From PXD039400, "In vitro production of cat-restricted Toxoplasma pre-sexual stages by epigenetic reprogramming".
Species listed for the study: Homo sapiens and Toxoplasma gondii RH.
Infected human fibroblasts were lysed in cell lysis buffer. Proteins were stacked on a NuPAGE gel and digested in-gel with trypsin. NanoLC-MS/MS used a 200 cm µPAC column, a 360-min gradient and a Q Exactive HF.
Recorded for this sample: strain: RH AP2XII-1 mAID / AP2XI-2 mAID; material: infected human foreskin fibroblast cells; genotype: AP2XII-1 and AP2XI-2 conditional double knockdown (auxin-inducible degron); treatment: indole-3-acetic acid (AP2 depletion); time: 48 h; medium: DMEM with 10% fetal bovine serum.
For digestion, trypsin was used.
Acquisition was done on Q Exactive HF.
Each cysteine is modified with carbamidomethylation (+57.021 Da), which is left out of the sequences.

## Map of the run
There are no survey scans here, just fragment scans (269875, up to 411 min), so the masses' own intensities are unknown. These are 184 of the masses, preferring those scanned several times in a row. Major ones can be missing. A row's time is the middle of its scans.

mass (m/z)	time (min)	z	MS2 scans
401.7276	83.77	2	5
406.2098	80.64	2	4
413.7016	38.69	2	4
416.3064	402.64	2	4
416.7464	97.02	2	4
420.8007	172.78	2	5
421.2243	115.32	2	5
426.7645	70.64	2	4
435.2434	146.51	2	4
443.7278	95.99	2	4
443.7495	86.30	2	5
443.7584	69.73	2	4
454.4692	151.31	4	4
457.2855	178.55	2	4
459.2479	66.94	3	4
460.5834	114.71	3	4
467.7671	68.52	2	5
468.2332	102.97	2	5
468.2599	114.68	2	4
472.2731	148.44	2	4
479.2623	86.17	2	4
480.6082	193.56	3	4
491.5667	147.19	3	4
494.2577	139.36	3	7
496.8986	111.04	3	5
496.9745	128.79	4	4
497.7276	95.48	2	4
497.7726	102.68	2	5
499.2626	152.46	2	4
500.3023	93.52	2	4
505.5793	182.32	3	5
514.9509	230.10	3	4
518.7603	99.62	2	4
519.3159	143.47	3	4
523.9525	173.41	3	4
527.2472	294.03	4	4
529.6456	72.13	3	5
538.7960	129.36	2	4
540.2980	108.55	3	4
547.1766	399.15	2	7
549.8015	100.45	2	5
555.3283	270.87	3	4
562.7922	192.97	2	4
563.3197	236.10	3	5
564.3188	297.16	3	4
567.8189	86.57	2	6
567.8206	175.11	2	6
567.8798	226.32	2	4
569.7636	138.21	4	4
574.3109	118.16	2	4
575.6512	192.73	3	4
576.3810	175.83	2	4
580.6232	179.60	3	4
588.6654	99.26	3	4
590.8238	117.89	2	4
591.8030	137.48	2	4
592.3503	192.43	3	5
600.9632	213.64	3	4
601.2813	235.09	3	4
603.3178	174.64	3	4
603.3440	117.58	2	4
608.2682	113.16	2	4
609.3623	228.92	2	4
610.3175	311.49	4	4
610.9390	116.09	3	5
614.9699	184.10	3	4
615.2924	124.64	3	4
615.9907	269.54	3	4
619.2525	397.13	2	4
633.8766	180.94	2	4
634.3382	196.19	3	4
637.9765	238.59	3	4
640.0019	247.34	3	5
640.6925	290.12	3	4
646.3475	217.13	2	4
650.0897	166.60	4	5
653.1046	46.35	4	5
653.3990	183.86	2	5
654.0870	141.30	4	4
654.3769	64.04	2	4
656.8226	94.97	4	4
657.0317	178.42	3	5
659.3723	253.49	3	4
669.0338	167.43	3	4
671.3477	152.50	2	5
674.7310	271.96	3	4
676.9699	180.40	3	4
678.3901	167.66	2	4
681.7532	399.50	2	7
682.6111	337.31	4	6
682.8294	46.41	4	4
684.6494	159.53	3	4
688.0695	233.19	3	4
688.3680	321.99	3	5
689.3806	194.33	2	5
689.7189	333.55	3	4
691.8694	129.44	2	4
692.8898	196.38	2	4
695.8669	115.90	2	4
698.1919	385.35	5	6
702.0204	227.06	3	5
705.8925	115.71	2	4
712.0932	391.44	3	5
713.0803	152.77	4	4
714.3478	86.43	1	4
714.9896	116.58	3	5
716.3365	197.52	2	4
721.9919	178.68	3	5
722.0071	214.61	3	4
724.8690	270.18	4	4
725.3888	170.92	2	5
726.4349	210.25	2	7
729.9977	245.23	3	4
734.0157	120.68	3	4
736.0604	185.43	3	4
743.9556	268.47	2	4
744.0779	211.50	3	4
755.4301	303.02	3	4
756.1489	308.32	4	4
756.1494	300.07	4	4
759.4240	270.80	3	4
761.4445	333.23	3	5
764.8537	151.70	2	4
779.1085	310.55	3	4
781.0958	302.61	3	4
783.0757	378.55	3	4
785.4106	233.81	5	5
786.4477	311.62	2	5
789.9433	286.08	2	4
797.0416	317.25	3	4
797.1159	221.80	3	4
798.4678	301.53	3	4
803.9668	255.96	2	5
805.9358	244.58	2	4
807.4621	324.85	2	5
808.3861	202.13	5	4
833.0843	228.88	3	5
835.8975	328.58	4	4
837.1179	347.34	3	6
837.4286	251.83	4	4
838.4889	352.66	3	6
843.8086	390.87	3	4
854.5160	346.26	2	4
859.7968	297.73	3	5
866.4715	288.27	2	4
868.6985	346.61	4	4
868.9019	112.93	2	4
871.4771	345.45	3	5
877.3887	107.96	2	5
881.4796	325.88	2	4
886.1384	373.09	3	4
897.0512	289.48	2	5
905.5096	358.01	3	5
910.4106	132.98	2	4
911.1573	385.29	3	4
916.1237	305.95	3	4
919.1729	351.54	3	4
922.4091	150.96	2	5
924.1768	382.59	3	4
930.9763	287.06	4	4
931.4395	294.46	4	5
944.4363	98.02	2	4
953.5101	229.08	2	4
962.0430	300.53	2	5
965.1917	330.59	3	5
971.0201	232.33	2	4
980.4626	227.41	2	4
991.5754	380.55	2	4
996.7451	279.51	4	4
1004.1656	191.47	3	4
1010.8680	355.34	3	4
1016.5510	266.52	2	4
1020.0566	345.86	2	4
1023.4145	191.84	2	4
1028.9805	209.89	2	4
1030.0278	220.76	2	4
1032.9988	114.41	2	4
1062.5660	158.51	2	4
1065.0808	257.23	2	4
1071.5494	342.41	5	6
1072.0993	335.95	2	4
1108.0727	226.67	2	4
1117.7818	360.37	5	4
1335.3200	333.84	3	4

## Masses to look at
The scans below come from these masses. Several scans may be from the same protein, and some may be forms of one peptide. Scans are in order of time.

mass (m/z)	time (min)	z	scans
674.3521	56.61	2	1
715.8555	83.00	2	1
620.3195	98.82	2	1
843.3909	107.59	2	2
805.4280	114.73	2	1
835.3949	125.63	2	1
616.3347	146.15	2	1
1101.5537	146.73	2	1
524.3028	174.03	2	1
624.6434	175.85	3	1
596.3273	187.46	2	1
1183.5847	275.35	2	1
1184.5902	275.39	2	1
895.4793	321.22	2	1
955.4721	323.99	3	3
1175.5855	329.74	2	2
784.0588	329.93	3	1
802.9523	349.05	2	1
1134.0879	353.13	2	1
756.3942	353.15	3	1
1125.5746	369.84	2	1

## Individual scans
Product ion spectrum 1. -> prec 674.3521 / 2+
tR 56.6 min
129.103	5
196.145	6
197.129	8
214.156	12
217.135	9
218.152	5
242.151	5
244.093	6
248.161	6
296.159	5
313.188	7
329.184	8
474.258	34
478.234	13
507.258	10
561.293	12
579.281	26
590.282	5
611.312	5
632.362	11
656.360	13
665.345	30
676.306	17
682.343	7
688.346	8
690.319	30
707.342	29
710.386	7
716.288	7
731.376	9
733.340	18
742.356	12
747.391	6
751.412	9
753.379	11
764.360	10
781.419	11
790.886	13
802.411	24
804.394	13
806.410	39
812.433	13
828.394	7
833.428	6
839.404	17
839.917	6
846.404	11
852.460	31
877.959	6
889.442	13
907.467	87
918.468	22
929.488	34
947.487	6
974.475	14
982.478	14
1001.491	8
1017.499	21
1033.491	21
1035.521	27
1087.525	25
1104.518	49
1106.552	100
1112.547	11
Potential peptides: {"QLAQTVQTMEAK": "very high"}
Assigned peaks: 129.103 y1-H2O, 214.156 a2, 218.152 y2, 242.151 b2, 296.159 b3-NH3, 313.188 b3, 329.184 y3-H2O, 478.234 y4, 579.281 y5, 665.345 p-H2O++, 690.319 y6-NH3, 707.342 y6, 751.412 b7-H2O, 806.410 y7, 852.460 b8-H2O, 889.442 y8-H2O, 907.467 y8, 1017.499 y9-H2O, 1035.521 y9, 1106.552 y10, 1112.547 b10-H2O

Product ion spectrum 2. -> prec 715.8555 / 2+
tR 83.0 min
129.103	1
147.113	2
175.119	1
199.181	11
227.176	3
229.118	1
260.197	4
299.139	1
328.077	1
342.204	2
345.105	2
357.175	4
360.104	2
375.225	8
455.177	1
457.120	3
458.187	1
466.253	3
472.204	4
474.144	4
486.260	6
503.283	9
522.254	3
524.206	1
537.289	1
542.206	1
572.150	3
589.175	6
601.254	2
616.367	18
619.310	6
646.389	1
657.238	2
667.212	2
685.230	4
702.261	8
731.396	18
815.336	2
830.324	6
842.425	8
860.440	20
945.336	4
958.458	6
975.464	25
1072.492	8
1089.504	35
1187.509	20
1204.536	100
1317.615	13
Potential peptides: {"LLDNDEDLQDLK": "very high"}
Assigned peaks: 129.103 y1-H2O, 147.113 y1, 199.181 a2, 227.176 b2, 229.118 int LD, 260.197 y2, 342.204 b3, 345.105 int DND, 357.175 int DLQ, 360.104 int DED, 375.225 y3, 458.187 int LDND, 472.204 int DLQD, 474.144 int DNDE, 486.260 y4-NH3, 503.283 y4, 616.367 y5, 731.396 y6, 815.336 b7, 842.425 y7-H2O, 860.440 y7, 975.464 y8, 1089.504 y9, 1187.509 y10-NH3, 1204.536 y10, 1317.615 y11

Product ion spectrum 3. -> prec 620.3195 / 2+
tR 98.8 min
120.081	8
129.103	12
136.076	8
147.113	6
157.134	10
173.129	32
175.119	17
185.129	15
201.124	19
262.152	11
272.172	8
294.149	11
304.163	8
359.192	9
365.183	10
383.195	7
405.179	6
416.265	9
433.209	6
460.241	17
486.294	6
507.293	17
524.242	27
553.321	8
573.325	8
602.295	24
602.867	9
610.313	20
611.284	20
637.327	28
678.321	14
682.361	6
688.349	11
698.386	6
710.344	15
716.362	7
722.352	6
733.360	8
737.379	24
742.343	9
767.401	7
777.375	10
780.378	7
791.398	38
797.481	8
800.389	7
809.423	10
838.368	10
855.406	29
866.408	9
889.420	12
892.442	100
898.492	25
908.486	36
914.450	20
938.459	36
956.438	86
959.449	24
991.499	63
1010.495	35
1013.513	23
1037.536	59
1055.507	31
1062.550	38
Potential peptides: {"LAVTW(+31.99)LTEM(+15.99)K": "high"}
Assigned peaks: 129.103 y1-H2O, 147.113 y1, 157.134 a2, 185.129 b2, 294.149 y2, 359.192 y3-CH4SO, 405.179 y3-H2O, 433.209 int TW(+31.99)L, 460.241 y4-CH4SO, 524.242 y4, 573.325 y5-CH4SO, 637.327 y5, 698.386 b6-H2O, 791.398 y6-CH4SO, 838.368 y6-NH3, 855.406 y6, 892.442 y7-CH4SO, 956.438 y7, 1055.507 y8, 1062.550 y9-CH4SO

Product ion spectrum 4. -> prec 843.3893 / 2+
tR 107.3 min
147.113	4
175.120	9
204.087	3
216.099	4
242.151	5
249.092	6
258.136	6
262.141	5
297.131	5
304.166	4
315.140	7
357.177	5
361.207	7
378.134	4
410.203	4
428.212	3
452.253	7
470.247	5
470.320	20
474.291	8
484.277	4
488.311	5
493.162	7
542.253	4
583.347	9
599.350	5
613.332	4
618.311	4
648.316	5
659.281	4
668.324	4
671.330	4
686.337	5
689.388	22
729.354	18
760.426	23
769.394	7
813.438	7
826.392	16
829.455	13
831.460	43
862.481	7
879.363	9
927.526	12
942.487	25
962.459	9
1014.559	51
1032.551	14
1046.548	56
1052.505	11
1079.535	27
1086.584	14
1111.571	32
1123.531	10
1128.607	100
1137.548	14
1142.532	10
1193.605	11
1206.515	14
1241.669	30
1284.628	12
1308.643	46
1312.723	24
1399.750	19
Potential peptides: {"M(+15.99)TEDFSQAASQLVDK": "very high"}
Assigned peaks: 147.113 y1, 249.092 b2, 262.141 y2, 361.207 y3, 378.134 b3, 474.291 y4, 493.162 b4, 689.388 y6, 760.426 y7, 813.438 y8-H2O, 831.460 y8, 942.487 y9-NH3, 1046.548 y10, 1193.605 y11, 1308.643 y12
Further peaks fit a co-eluting peptide: SSISALNSSQLEPVVR (2+, m/z 843.96): 175.120 y1, 599.350 y5, 927.526 y8, 1014.559 y9, 1128.607 y10, 1312.723 y12, 1399.750 y13

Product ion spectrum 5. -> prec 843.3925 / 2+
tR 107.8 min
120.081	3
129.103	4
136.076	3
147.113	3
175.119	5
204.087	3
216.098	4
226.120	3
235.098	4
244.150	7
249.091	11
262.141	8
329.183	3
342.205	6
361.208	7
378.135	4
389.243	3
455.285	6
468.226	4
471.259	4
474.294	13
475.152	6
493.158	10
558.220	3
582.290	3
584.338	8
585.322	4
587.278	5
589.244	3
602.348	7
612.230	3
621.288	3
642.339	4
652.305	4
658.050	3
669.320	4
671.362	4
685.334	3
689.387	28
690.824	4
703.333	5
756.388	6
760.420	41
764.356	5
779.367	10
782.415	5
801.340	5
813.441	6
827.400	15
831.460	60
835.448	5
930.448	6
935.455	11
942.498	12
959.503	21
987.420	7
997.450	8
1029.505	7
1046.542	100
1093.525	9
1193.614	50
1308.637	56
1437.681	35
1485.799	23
The same precursor as scan 4. Shared peaks include scan 4's y3, y4, y6, y7, y8, y10, y11 and y12.
Potential peptides: {"M(+15.99)TEDFSQAASQLVDK": "very high"}
Assigned peaks: 120.081 Imm-F, 129.103 y1-H2O, 147.113 y1, 216.098 int SQ, 249.091 b2, 262.141 y2, 329.183 int SQL, 361.208 y3, 378.135 b3, 471.259 y9-H2O++, 474.294 y4, 475.152 b4-H2O, 493.158 b4, 584.338 y5-H2O, 585.322 y5-NH3, 602.348 y5, 671.362 y6-H2O, 689.387 y6, 760.420 y7, 813.441 y8-H2O, 831.460 y8, 942.498 y9-NH3, 959.503 y9, 1029.505 y10-NH3, 1046.542 y10, 1193.614 y11, 1308.637 y12, 1437.681 y13

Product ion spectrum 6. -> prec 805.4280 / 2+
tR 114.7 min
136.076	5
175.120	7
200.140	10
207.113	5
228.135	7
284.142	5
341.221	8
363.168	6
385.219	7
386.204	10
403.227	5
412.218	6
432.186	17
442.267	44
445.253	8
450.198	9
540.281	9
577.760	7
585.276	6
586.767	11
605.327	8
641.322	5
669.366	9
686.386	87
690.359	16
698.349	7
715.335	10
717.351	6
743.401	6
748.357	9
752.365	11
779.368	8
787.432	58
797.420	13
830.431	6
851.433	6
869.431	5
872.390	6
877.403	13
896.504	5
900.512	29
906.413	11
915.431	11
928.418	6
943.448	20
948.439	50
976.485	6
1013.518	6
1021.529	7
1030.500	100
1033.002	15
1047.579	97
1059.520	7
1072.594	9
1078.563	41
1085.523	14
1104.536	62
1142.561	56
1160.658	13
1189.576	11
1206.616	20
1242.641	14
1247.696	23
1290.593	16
Potential peptides: {"AYQSIFITPSVQQK": "high"}
Assigned peaks: 136.076 Imm-Y, 207.113 a2, 363.168 b3, 385.219 y7-H2O++, 386.204 y3-NH3, 403.227 y3, 412.218 int PSVQ, 432.186 b4-H2O, 450.198 b4, 669.366 y6-NH3, 686.386 y6, 787.432 y7, 900.512 y8, 1021.529 b9, 1047.579 y9, 1160.658 y10, 1247.696 y11

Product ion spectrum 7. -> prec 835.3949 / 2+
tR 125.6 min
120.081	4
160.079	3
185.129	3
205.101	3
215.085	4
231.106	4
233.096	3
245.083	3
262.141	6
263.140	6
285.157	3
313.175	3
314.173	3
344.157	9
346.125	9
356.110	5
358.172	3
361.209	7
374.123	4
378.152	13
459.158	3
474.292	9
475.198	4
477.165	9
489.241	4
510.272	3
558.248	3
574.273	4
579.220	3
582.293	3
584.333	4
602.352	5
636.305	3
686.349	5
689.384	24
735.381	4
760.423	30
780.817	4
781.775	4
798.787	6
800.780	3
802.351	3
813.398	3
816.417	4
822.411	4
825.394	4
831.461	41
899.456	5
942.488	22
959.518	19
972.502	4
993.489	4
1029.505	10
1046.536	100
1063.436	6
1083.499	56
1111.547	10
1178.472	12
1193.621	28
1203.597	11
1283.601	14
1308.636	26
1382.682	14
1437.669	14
Compared with scan 4, this peptide measures about 15.99 Da lighter. Shared peaks include that scan's y2, y3, y4, y6, y7, y8, y11 and y12. Shifted by that mass: scan 4's b2 to 233.096, b4 to 477.165.
Potential peptides: {"MTEDFSQAASQLVDK": "very high"}
Assigned peaks: 120.081 Imm-F, 205.101 a2, 215.085 b2-H2O, 233.096 b2, 262.141 y2, 346.125 int TED, 358.172 int SQAA, 361.209 y3, 459.158 b4-H2O, 474.292 y4, 477.165 b4, 602.352 y5, 689.384 y6, 760.423 y7, 831.461 y8, 942.488 y9-NH3, 959.518 y9, 1178.472 b11-H2O, 1193.621 y11, 1308.636 y12

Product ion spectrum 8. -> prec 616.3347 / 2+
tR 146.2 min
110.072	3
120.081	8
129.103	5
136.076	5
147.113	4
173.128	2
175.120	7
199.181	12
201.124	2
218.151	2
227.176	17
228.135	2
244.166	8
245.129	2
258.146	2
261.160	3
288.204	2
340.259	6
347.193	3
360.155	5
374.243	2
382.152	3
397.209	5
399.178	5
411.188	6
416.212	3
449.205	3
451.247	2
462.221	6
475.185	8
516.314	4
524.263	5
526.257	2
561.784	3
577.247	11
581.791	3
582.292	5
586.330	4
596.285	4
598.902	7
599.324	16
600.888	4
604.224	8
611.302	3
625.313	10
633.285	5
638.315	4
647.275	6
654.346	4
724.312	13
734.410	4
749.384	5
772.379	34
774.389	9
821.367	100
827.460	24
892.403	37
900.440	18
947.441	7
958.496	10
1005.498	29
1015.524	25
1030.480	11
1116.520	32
Potential peptides: {"LLLAPFDDEAK": "very high"}
Assigned peaks: 120.081 Imm-F, 129.103 y1-H2O, 147.113 y1, 199.181 a2, 201.124 y2-NH3, 218.151 y2, 227.176 b2, 245.129 int PF, 340.259 b3, 347.193 y3, 360.155 int PFD, 411.188 y7++, 462.221 y4, 475.185 int PFDD, 577.247 y5, 604.224 int PFDDE, 724.312 y6, 821.367 y7, 892.403 y8, 1005.498 y9

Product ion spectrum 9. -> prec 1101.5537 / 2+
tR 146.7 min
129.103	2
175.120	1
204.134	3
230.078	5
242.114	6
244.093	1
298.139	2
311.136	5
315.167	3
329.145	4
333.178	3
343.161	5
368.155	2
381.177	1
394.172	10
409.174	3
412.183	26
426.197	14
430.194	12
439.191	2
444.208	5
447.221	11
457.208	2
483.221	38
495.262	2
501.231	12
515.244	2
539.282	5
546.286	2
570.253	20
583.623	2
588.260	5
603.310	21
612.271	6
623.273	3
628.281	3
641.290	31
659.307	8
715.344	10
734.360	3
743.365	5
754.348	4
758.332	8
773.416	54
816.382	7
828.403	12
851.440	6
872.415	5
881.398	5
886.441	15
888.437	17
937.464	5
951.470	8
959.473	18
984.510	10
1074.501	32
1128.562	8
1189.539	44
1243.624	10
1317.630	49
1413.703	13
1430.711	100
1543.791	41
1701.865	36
Potential peptides: {"(+42.01)-AQSTASAILKDDADGLGVNEGK": "very high"}
Assigned peaks: 129.103 y1-H2O, 204.134 y2, 242.114 b2, 244.093 int NE, 311.136 b3-H2O, 315.167 y3-H2O, 329.145 b3, 333.178 y3, 343.161 int VNE, 412.183 b4-H2O, 430.194 b4, 447.221 y4, 483.221 b5-H2O, 501.231 b5, 546.286 y5, 570.253 b6-H2O, 588.260 b6, 603.310 y6, 641.290 b7-H2O, 659.307 b7, 715.344 b14++, 773.416 y8, 851.440 y17++, 888.437 y9, 937.464 y19++, 959.473 y10, 1074.501 y11, 1189.539 y12, 1243.624 b12, 1317.630 y13, 1413.703 y14-NH3, 1430.711 y14, 1543.791 y15, 1701.865 y17

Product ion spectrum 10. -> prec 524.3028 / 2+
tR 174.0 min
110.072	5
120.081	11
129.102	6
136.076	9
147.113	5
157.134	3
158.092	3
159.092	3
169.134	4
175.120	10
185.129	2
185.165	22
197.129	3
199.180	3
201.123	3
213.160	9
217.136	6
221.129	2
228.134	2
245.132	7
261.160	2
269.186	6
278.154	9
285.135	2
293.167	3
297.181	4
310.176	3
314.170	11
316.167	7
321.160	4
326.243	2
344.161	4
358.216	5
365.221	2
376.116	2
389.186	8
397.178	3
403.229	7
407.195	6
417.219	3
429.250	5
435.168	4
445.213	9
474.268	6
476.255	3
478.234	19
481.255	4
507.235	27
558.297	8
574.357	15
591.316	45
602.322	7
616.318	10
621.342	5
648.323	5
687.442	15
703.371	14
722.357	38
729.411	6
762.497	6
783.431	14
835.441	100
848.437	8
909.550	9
Potential peptides: {"LVLMLAEMK": "very high"}
Assigned peaks: 129.102 y1-H2O, 147.113 y1, 157.134 int LA-CO, 185.129 int LA, 185.165 a2, 213.160 b2, 217.136 int LM-CO, 245.132 int LM, 278.154 y2, 314.170 int LAE, 316.167 int MLA, 326.243 b3, 358.216 int LML, 389.186 y3-H2O, 407.195 y3, 429.250 int LMLA, 445.213 int MLAE, 478.234 y4, 591.316 y5, 722.357 y6, 835.441 y7
Further peaks fit a co-eluting peptide: VPPAINQFTQALDR (3+, m/z 523.95): 175.120 y1, 197.129 b2, 365.221 b4, 403.229 y3, 474.268 y4, 602.322 y5, 703.371 y6

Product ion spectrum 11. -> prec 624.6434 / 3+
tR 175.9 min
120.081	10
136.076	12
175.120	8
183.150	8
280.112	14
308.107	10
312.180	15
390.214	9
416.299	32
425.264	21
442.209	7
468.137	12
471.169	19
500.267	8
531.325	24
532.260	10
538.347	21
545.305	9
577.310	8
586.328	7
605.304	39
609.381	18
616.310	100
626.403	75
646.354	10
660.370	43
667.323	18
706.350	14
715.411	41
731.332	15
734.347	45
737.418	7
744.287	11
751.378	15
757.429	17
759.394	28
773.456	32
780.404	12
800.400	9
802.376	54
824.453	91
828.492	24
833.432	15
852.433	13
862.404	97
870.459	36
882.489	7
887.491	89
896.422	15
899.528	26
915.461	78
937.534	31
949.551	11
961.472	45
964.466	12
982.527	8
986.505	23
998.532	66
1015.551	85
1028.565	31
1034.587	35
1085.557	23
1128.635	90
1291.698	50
Potential peptides: {"LCCFYLQNLEDLRK": "very high"}
Assigned peaks: 120.081 Imm-F, 136.076 Imm-Y, 416.299 y3, 468.137 int CCF, 471.169 int CFY, 531.325 y4, 646.354 y10++, 660.370 y5, 744.287 b5, 773.456 y6, 870.459 y7-NH3, 887.491 y7, 998.532 y8-NH3, 1015.551 y8, 1128.635 y9, 1291.698 y10

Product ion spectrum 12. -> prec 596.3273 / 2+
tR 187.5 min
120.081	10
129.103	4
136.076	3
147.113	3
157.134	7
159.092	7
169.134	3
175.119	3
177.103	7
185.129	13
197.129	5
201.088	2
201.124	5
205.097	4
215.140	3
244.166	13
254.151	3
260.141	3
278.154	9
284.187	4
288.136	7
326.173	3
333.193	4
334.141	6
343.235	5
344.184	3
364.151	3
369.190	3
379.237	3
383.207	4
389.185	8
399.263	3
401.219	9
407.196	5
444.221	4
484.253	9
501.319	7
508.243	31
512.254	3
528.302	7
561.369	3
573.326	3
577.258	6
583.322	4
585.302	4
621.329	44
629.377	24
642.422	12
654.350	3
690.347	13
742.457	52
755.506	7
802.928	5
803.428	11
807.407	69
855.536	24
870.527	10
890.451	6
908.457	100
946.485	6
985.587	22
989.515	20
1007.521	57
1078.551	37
Compared with scan 3, the neutral mass is about 47.98 Da lighter. The peaks in common include that scan's b2 and y1. Moved by the same mass: that scan's y6 to 807.407, y7 to 908.457, y8 to 1007.521.
Potential peptides: {"LAVTWLTEMK": "very high"}
Assigned peaks: 129.103 y1-H2O, 147.113 y1, 157.134 a2, 159.092 Imm-W, 185.129 b2, 197.129 int LT-H2O, 201.124 int VT, 215.140 int LT, 260.141 y2-H2O, 278.154 y2, 288.136 int TW, 326.173 int LTE-H2O, 344.184 int LTE, 383.207 int TWL-H2O, 389.185 y3-H2O, 401.219 int TWL, 407.196 y3, 508.243 y4, 621.329 y5, 807.407 y6, 890.451 y7-H2O, 908.457 y7, 989.515 y8-H2O, 1007.521 y8, 1078.551 y9
Further peaks fit a co-eluting peptide: GFEILQVNLR (2+, m/z 594.84): 175.119 y1, 205.097 b2, 334.141 b3, 629.377 y5, 742.457 y6, 855.536 y7

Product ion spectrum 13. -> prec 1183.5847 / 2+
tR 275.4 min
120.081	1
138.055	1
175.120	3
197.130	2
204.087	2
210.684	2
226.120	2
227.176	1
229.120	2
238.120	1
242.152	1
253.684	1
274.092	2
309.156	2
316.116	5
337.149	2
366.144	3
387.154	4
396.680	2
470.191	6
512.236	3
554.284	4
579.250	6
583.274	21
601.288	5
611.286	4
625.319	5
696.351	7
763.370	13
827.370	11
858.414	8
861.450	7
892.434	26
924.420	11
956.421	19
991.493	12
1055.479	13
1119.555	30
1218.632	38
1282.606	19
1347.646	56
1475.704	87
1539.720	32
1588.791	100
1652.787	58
Potential peptides: {"IDEAATILQEVQVETFGAM(+15.99)ER": "very high"}
Assigned peaks: 120.081 Imm-F, 175.120 y1, 229.120 b2, 316.116 int DEA, 387.154 int DEAA, 579.250 y5, 583.274 b6-H2O, 601.288 b6, 696.351 b7-H2O, 763.370 y7-CH4SO, 827.370 y7, 956.421 y8, 1055.479 y9, 1282.606 y11, 1347.646 y12-CH4SO, 1475.704 y13-CH4SO, 1539.720 y13, 1588.791 y14-CH4SO, 1652.787 y14

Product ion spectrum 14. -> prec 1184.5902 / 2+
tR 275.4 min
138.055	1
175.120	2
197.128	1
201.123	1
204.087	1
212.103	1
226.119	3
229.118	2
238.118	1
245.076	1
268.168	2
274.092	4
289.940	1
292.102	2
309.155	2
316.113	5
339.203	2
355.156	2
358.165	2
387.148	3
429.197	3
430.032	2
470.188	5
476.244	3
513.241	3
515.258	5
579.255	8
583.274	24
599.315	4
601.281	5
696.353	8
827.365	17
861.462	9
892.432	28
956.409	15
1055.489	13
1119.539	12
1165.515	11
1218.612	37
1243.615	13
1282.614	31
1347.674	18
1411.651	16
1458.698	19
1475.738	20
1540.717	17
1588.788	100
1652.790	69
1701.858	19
Potential peptides: {"IDEAATILQEVQVETFGAM(+15.99)ER at M+2": "very high"}
Assigned peaks: 175.120 y1, 201.123 a2, 229.118 b2, 316.113 int DEA, 358.165 b3, 387.148 int DEAA, 429.197 b4, 515.258 y5-CH4SO, 579.255 y5, 583.274 b6-H2O, 601.281 b6, 696.353 b7-H2O, 827.365 y7, 956.409 y8, 1055.489 y9, 1119.539 y10-CH4SO, 1165.515 y10-H2O, 1218.612 y11-CH4SO, 1282.614 y11, 1411.651 y12, 1588.788 y14-CH4SO, 1652.790 y14

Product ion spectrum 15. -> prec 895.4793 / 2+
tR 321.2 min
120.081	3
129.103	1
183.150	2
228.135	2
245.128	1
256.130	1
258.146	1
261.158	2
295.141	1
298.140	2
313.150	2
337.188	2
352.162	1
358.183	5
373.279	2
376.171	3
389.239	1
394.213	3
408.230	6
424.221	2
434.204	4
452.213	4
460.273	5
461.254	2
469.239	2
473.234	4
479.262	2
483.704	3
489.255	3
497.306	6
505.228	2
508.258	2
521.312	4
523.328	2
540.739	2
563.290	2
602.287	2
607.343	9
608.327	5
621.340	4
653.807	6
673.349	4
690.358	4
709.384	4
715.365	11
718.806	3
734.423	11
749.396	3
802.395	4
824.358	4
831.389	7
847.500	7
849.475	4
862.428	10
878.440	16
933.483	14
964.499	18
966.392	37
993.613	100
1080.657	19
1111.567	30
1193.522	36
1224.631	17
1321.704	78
Potential peptides: {"VGPTNPIFDELFALEK": "very high"}
Assigned peaks: 120.081 Imm-F, 129.103 a2, 256.130 int GPT, 258.146 y2-H2O, 295.141 int PTN-H2O, 313.150 int PTN, 337.188 b4-H2O, 389.239 y3, 452.213 b5-NH3, 460.273 y4, 469.239 b5, 505.228 int IFDE, 607.343 y5, 715.365 int PIFDEL, 849.475 y7, 964.499 y8, 1111.567 y9, 1321.704 y11

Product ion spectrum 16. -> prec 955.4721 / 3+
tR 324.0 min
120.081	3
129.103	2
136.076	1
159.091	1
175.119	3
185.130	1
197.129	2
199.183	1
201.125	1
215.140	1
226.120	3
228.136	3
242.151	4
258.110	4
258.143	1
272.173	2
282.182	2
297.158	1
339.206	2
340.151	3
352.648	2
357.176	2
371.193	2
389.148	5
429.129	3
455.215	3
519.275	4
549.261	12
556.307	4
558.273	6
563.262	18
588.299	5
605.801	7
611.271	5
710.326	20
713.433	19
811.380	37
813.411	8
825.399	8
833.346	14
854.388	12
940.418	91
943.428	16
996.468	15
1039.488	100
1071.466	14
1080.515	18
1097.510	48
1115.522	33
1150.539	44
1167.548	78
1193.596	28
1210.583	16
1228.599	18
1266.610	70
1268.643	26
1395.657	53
Potential peptides: {"EAEGKIDEAATILQEVQVETFGAMER": "high"}
Assigned peaks: 120.081 Imm-F, 175.119 y1, 197.129 int TI-H2O, 215.140 int TI, 228.136 int VQ, 242.151 int LQ, 258.110 int QE, 357.176 int QEV, 371.193 int LQE, 389.148 int GAME, 549.261 b11-H2O++, 558.273 b11++, 563.262 y5, 605.801 b12-H2O++, 710.326 y6, 811.380 y7, 854.388 b8-H2O, 940.418 y8, 943.428 b9, 996.468 b10-H2O, 1039.488 y9, 1097.510 b11-H2O, 1115.522 b11, 1150.539 y10-NH3, 1167.548 y10, 1210.583 b12-H2O, 1228.599 b12, 1266.610 y11, 1395.657 y12

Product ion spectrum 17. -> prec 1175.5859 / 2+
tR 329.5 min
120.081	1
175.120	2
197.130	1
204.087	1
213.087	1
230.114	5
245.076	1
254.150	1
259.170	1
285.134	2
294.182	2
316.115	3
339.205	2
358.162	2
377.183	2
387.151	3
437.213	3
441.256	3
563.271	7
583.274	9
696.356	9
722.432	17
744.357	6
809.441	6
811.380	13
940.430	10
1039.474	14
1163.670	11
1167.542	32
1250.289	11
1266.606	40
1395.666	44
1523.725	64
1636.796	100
Compared with scan 13, the neutral mass is about 16.00 Da lighter. Recurring here: that scan's y1. Shifted by that mass: that scan's y7 to 811.380, y8 to 940.430, y9 to 1039.474, y11 to 1266.606, y13 to 1523.725.
Potential peptides: {"IDEAATILQEVQVETFGAMER": "very high"}
Assigned peaks: 120.081 Imm-F, 175.120 y1, 245.076 int DE, 316.115 int DEA, 358.162 b3, 377.183 int TFGA, 387.151 int DEAA, 563.271 y5, 583.274 b6-H2O, 696.356 b7-H2O, 809.441 b8-H2O, 811.380 y7, 940.430 y8, 1039.474 y9, 1167.542 y10, 1266.606 y11, 1395.666 y12, 1523.725 y13, 1636.796 y14

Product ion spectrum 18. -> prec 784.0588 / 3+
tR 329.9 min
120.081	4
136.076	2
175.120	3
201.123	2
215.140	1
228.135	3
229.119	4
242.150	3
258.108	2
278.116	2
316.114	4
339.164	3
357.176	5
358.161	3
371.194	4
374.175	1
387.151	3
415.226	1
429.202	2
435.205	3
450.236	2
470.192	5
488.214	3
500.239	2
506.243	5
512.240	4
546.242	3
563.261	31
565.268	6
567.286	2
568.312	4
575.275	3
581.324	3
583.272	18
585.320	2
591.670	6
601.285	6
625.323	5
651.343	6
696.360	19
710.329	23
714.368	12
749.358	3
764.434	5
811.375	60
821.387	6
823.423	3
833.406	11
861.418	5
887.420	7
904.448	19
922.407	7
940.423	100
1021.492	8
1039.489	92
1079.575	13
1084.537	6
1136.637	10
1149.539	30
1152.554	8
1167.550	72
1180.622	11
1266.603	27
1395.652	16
The same neutral mass as scan 17, in a different charge state and at about the same time. The peaks in common include scan 17's y1, y5, y7, y8, y9, y10, y11 and y12.
Potential peptides: {"IDEAATILQEVQVETFGAMER": "very high"}
Assigned peaks: 120.081 Imm-F, 175.120 y1, 201.123 a2, 215.140 int TI, 228.135 int VQ, 229.119 b2, 242.150 int LQ, 258.108 int QE, 316.114 int DEA, 357.176 int QEV, 358.161 b3, 371.194 int LQE, 387.151 int DEAA, 429.202 b4, 435.205 y3, 500.239 b5, 506.243 y4, 546.242 y5-NH3, 563.261 y5, 575.275 y10-H2O++, 583.272 b6-H2O, 601.285 b6, 696.360 b7-H2O, 710.329 y6, 714.368 b7, 811.375 y7, 922.407 y8-H2O, 940.423 y8, 1021.492 y9-H2O, 1039.489 y9, 1149.539 y10-H2O, 1167.550 y10, 1266.603 y11, 1395.652 y12

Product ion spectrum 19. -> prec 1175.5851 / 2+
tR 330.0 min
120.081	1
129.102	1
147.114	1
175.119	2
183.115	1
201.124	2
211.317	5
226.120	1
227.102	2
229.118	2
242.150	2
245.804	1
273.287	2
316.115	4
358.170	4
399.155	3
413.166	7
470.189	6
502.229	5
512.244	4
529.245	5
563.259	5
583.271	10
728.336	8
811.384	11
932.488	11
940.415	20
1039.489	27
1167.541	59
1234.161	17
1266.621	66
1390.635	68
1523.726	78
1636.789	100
The same neutral mass as scan 18, at another charge and at about the same time. Recurring here: scan 18's b2, y1, y5, y7, y8, y9, y10 and y11.
Potential peptides: {"IDEAATILQEVQVETFGAMER": "very high"}
Assigned peaks: 120.081 Imm-F, 175.119 y1, 201.124 a2, 229.118 b2, 242.150 int LQ, 316.115 int DEA, 563.259 y5, 583.271 b6-H2O, 811.384 y7, 940.415 y8, 1039.489 y9, 1167.541 y10, 1266.621 y11, 1523.726 y13, 1636.789 y14

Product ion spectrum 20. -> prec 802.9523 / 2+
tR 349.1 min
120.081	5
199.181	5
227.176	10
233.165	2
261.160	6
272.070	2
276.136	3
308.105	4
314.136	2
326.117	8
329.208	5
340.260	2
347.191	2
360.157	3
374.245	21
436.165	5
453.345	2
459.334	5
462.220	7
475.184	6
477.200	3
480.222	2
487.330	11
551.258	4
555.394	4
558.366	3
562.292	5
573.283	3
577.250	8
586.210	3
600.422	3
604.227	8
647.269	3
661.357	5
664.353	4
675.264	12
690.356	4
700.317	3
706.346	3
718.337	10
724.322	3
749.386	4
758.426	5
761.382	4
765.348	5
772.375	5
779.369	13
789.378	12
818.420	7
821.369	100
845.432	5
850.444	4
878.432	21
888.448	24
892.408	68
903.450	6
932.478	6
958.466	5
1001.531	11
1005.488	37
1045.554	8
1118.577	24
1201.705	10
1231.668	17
Compared with scan 8, this peptide measures about 373.24 Da heavier. The peaks in common include scan 8's b2, y3, y4, y5, y6, y7, y8 and y9.
Potential peptides: {"ILFLLLAPFDDEAK": "very high"}
Assigned peaks: 120.081 Imm-F, 199.181 a2, 227.176 b2, 233.165 int LF-CO, 261.160 int LF, 340.260 int LLL, 347.191 y3, 360.157 int PFD, 374.245 b3, 459.334 a4, 462.220 y4, 475.184 int PFDD, 487.330 b4, 577.250 y5, 604.227 int PFDDE, 675.264 int PFDDEA, 724.322 y6, 821.369 y7, 892.408 y8, 1005.488 y9, 1118.577 y10, 1231.668 y11

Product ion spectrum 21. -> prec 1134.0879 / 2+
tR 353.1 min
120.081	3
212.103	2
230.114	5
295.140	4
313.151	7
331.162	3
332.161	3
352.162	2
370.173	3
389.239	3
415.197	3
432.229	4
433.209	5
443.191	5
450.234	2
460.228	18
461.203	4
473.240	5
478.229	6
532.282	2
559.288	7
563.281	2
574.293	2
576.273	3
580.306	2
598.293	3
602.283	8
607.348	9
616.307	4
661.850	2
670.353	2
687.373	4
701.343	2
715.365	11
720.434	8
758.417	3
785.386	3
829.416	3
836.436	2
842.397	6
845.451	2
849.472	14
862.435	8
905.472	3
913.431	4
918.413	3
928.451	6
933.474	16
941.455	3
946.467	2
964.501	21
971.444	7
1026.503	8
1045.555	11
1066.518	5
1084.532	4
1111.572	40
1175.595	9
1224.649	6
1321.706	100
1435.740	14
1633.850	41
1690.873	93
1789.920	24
Compared with scan 15, the neutral mass is about 477.22 Da heavier. Shared peaks include scan 15's y3, y5, y7, y8, y9 and y11. Shifted by that mass: scan 15's b5 to 946.467 (b9 here).
Potential peptides: {"QTTFVGPTNPIFDELFALEK": "very high"}
Assigned peaks: 120.081 Imm-F, 212.103 b2-H2O, 230.114 b2, 313.151 b3-H2O, 331.162 b3, 370.173 int GPTN, 389.239 y3, 450.234 a4, 461.203 b4-NH3, 473.240 int PIFD, 478.229 b4, 559.288 b5-H2O, 602.283 int PIFDE, 607.348 y5, 616.307 b6-H2O, 670.353 int PTNPIF, 715.365 int PIFDEL, 720.434 y6, 849.472 y7, 928.451 b9-H2O, 946.467 b9, 964.501 y8, 1026.503 b10-NH3, 1111.572 y9, 1224.649 y10, 1321.706 y11, 1435.740 y12, 1633.850 y14, 1690.873 y15, 1789.920 y16

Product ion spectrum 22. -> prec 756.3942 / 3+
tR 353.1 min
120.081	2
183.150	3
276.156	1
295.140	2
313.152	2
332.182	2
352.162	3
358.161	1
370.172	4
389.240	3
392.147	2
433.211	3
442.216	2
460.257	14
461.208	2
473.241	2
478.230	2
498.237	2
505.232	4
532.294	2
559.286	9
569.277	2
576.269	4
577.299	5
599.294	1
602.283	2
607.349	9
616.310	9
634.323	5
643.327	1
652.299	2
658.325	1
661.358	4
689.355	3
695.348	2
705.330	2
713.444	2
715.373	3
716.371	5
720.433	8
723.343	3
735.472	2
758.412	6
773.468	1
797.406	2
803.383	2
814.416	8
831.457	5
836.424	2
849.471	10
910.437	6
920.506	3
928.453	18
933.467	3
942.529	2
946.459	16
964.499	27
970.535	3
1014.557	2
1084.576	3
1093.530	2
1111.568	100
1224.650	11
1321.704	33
Same neutral mass as scan 21, at another charge and at about the same time. Recurring here: that scan's y3, y5, y6, y7, y8, y9, y10 and y11.
Potential peptides: {"QTTFVGPTNPIFDELFALEK": "very high"}
Assigned peaks: 120.081 Imm-F, 276.156 y2, 313.152 b3-H2O, 358.161 int DEL, 370.172 int GPTN, 389.240 y3, 392.147 int FDE, 461.208 b4-NH3, 473.241 int PIFD, 478.230 b4, 505.232 int IFDE, 559.286 b5-H2O, 577.299 b5, 602.283 int PIFDE, 607.349 y5, 616.310 b6-H2O, 634.323 b6, 661.358 y11++, 720.433 y6, 814.416 b8-H2O, 831.457 y7-H2O, 849.471 y7, 928.453 b9-H2O, 946.459 b9, 964.499 y8, 1111.568 y9, 1224.650 y10, 1321.704 y11

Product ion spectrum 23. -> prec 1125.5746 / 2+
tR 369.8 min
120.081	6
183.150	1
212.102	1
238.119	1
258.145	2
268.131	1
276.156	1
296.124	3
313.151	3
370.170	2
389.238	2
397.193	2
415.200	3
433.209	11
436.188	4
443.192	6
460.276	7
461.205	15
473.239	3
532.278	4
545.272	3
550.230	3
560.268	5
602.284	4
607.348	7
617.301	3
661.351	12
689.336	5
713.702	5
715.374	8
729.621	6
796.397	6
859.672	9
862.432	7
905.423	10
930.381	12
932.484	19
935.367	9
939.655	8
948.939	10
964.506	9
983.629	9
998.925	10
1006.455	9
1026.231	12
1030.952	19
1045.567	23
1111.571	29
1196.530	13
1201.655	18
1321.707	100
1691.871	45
Compared with scan 22, the neutral mass is about 17.03 Da lighter. The peaks in common include that scan's y2, y3, y5, y8, y9, y11 and y11++. Moved by the same mass: that scan's b4 to 461.205, b5 to 560.268, b6 to 617.301.
Potential peptides: {"(-17.03)-QTTFVGPTNPIFDELFALEK": "very high"}
Assigned peaks: 120.081 Imm-F, 258.145 y2-H2O, 276.156 y2, 296.124 b3-H2O, 313.151 int PTN, 370.170 int GPTN, 389.238 y3, 433.209 a4, 443.192 b4-H2O, 460.276 y4, 461.205 b4, 473.239 int PIFD, 532.278 a5, 560.268 b5, 602.284 int PIFDE, 607.348 y5, 617.301 b6, 661.351 y11++, 964.506 y8, 1111.571 y9, 1321.707 y11

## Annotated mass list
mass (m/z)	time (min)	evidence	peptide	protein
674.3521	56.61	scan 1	QLAQTVQTMEAK	26S proteasome non-ATPase regulatory subunit,putative (B9PKI5)
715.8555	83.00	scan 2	LLDNDEDLQDLK	26S proteasome non-ATPase regulatory subunit,putative (B9PKI5)
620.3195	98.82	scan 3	LAVTW(+31.99)LTEM(+15.99)K	26S proteasome non-ATPase regulatory subunit,putative (B9PKI5)
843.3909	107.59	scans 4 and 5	M(+15.99)TEDFSQAASQLVDK	26S proteasome non-ATPase regulatory subunit,putative (B9PKI5)
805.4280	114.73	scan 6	AYQSIFITPSVQQK	26S proteasome non-ATPase regulatory subunit,putative (B9PKI5)
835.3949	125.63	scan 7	MTEDFSQAASQLVDK	26S proteasome non-ATPase regulatory subunit,putative (B9PKI5)
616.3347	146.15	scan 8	LLLAPFDDEAK	26S proteasome non-ATPase regulatory subunit,putative (B9PKI5)
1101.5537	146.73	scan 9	(+42.01)-AQSTASAILKDDADGLGVNEGK	26S proteasome non-ATPase regulatory subunit,putative (B9PKI5)
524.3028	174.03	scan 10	LVLMLAEMK	26S proteasome non-ATPase regulatory subunit,putative (B9PKI5)
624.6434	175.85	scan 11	LCCFYLQNLEDLRK	26S proteasome non-ATPase regulatory subunit,putative (B9PKI5)
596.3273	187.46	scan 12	LAVTWLTEMK	26S proteasome non-ATPase regulatory subunit,putative (B9PKI5)
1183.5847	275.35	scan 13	IDEAATILQEVQVETFGAM(+15.99)ER	26S proteasome non-ATPase regulatory subunit,putative (B9PKI5)
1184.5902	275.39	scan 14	IDEAATILQEVQVETFGAM(+15.99)ER at M+2	26S proteasome non-ATPase regulatory subunit,putative (B9PKI5)
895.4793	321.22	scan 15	VGPTNPIFDELFALEK	26S proteasome non-ATPase regulatory subunit,putative (B9PKI5)
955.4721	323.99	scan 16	EAEGKIDEAATILQEVQVETFGAMER	26S proteasome non-ATPase regulatory subunit,putative (B9PKI5)
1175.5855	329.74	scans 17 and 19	IDEAATILQEVQVETFGAMER	26S proteasome non-ATPase regulatory subunit,putative (B9PKI5)
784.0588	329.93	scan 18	IDEAATILQEVQVETFGAMER	26S proteasome non-ATPase regulatory subunit,putative (B9PKI5)
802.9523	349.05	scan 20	ILFLLLAPFDDEAK	26S proteasome non-ATPase regulatory subunit,putative (B9PKI5)
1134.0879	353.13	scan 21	QTTFVGPTNPIFDELFALEK	26S proteasome non-ATPase regulatory subunit,putative (B9PKI5)
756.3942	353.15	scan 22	QTTFVGPTNPIFDELFALEK	26S proteasome non-ATPase regulatory subunit,putative (B9PKI5)
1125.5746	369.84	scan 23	(-17.03)-QTTFVGPTNPIFDELFALEK	26S proteasome non-ATPase regulatory subunit,putative (B9PKI5)

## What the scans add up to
- Scans 1, 2, 3, 4, 5, 6, 7, 8, 9, 10, 11, 12, 13, 14, 15, 16, 17, 18, 19, 20, 21, 22 and 23: 14 peptides of 26S proteasome non-ATPase regulatory subunit,putative (BN1205_073380, B9PKI5, Toxoplasma gondii). These scans cover residues 2-38, 44-63, 77-90, 130-139, 167-201, 235-246, 269-282 and 294-319 of its 485 residues.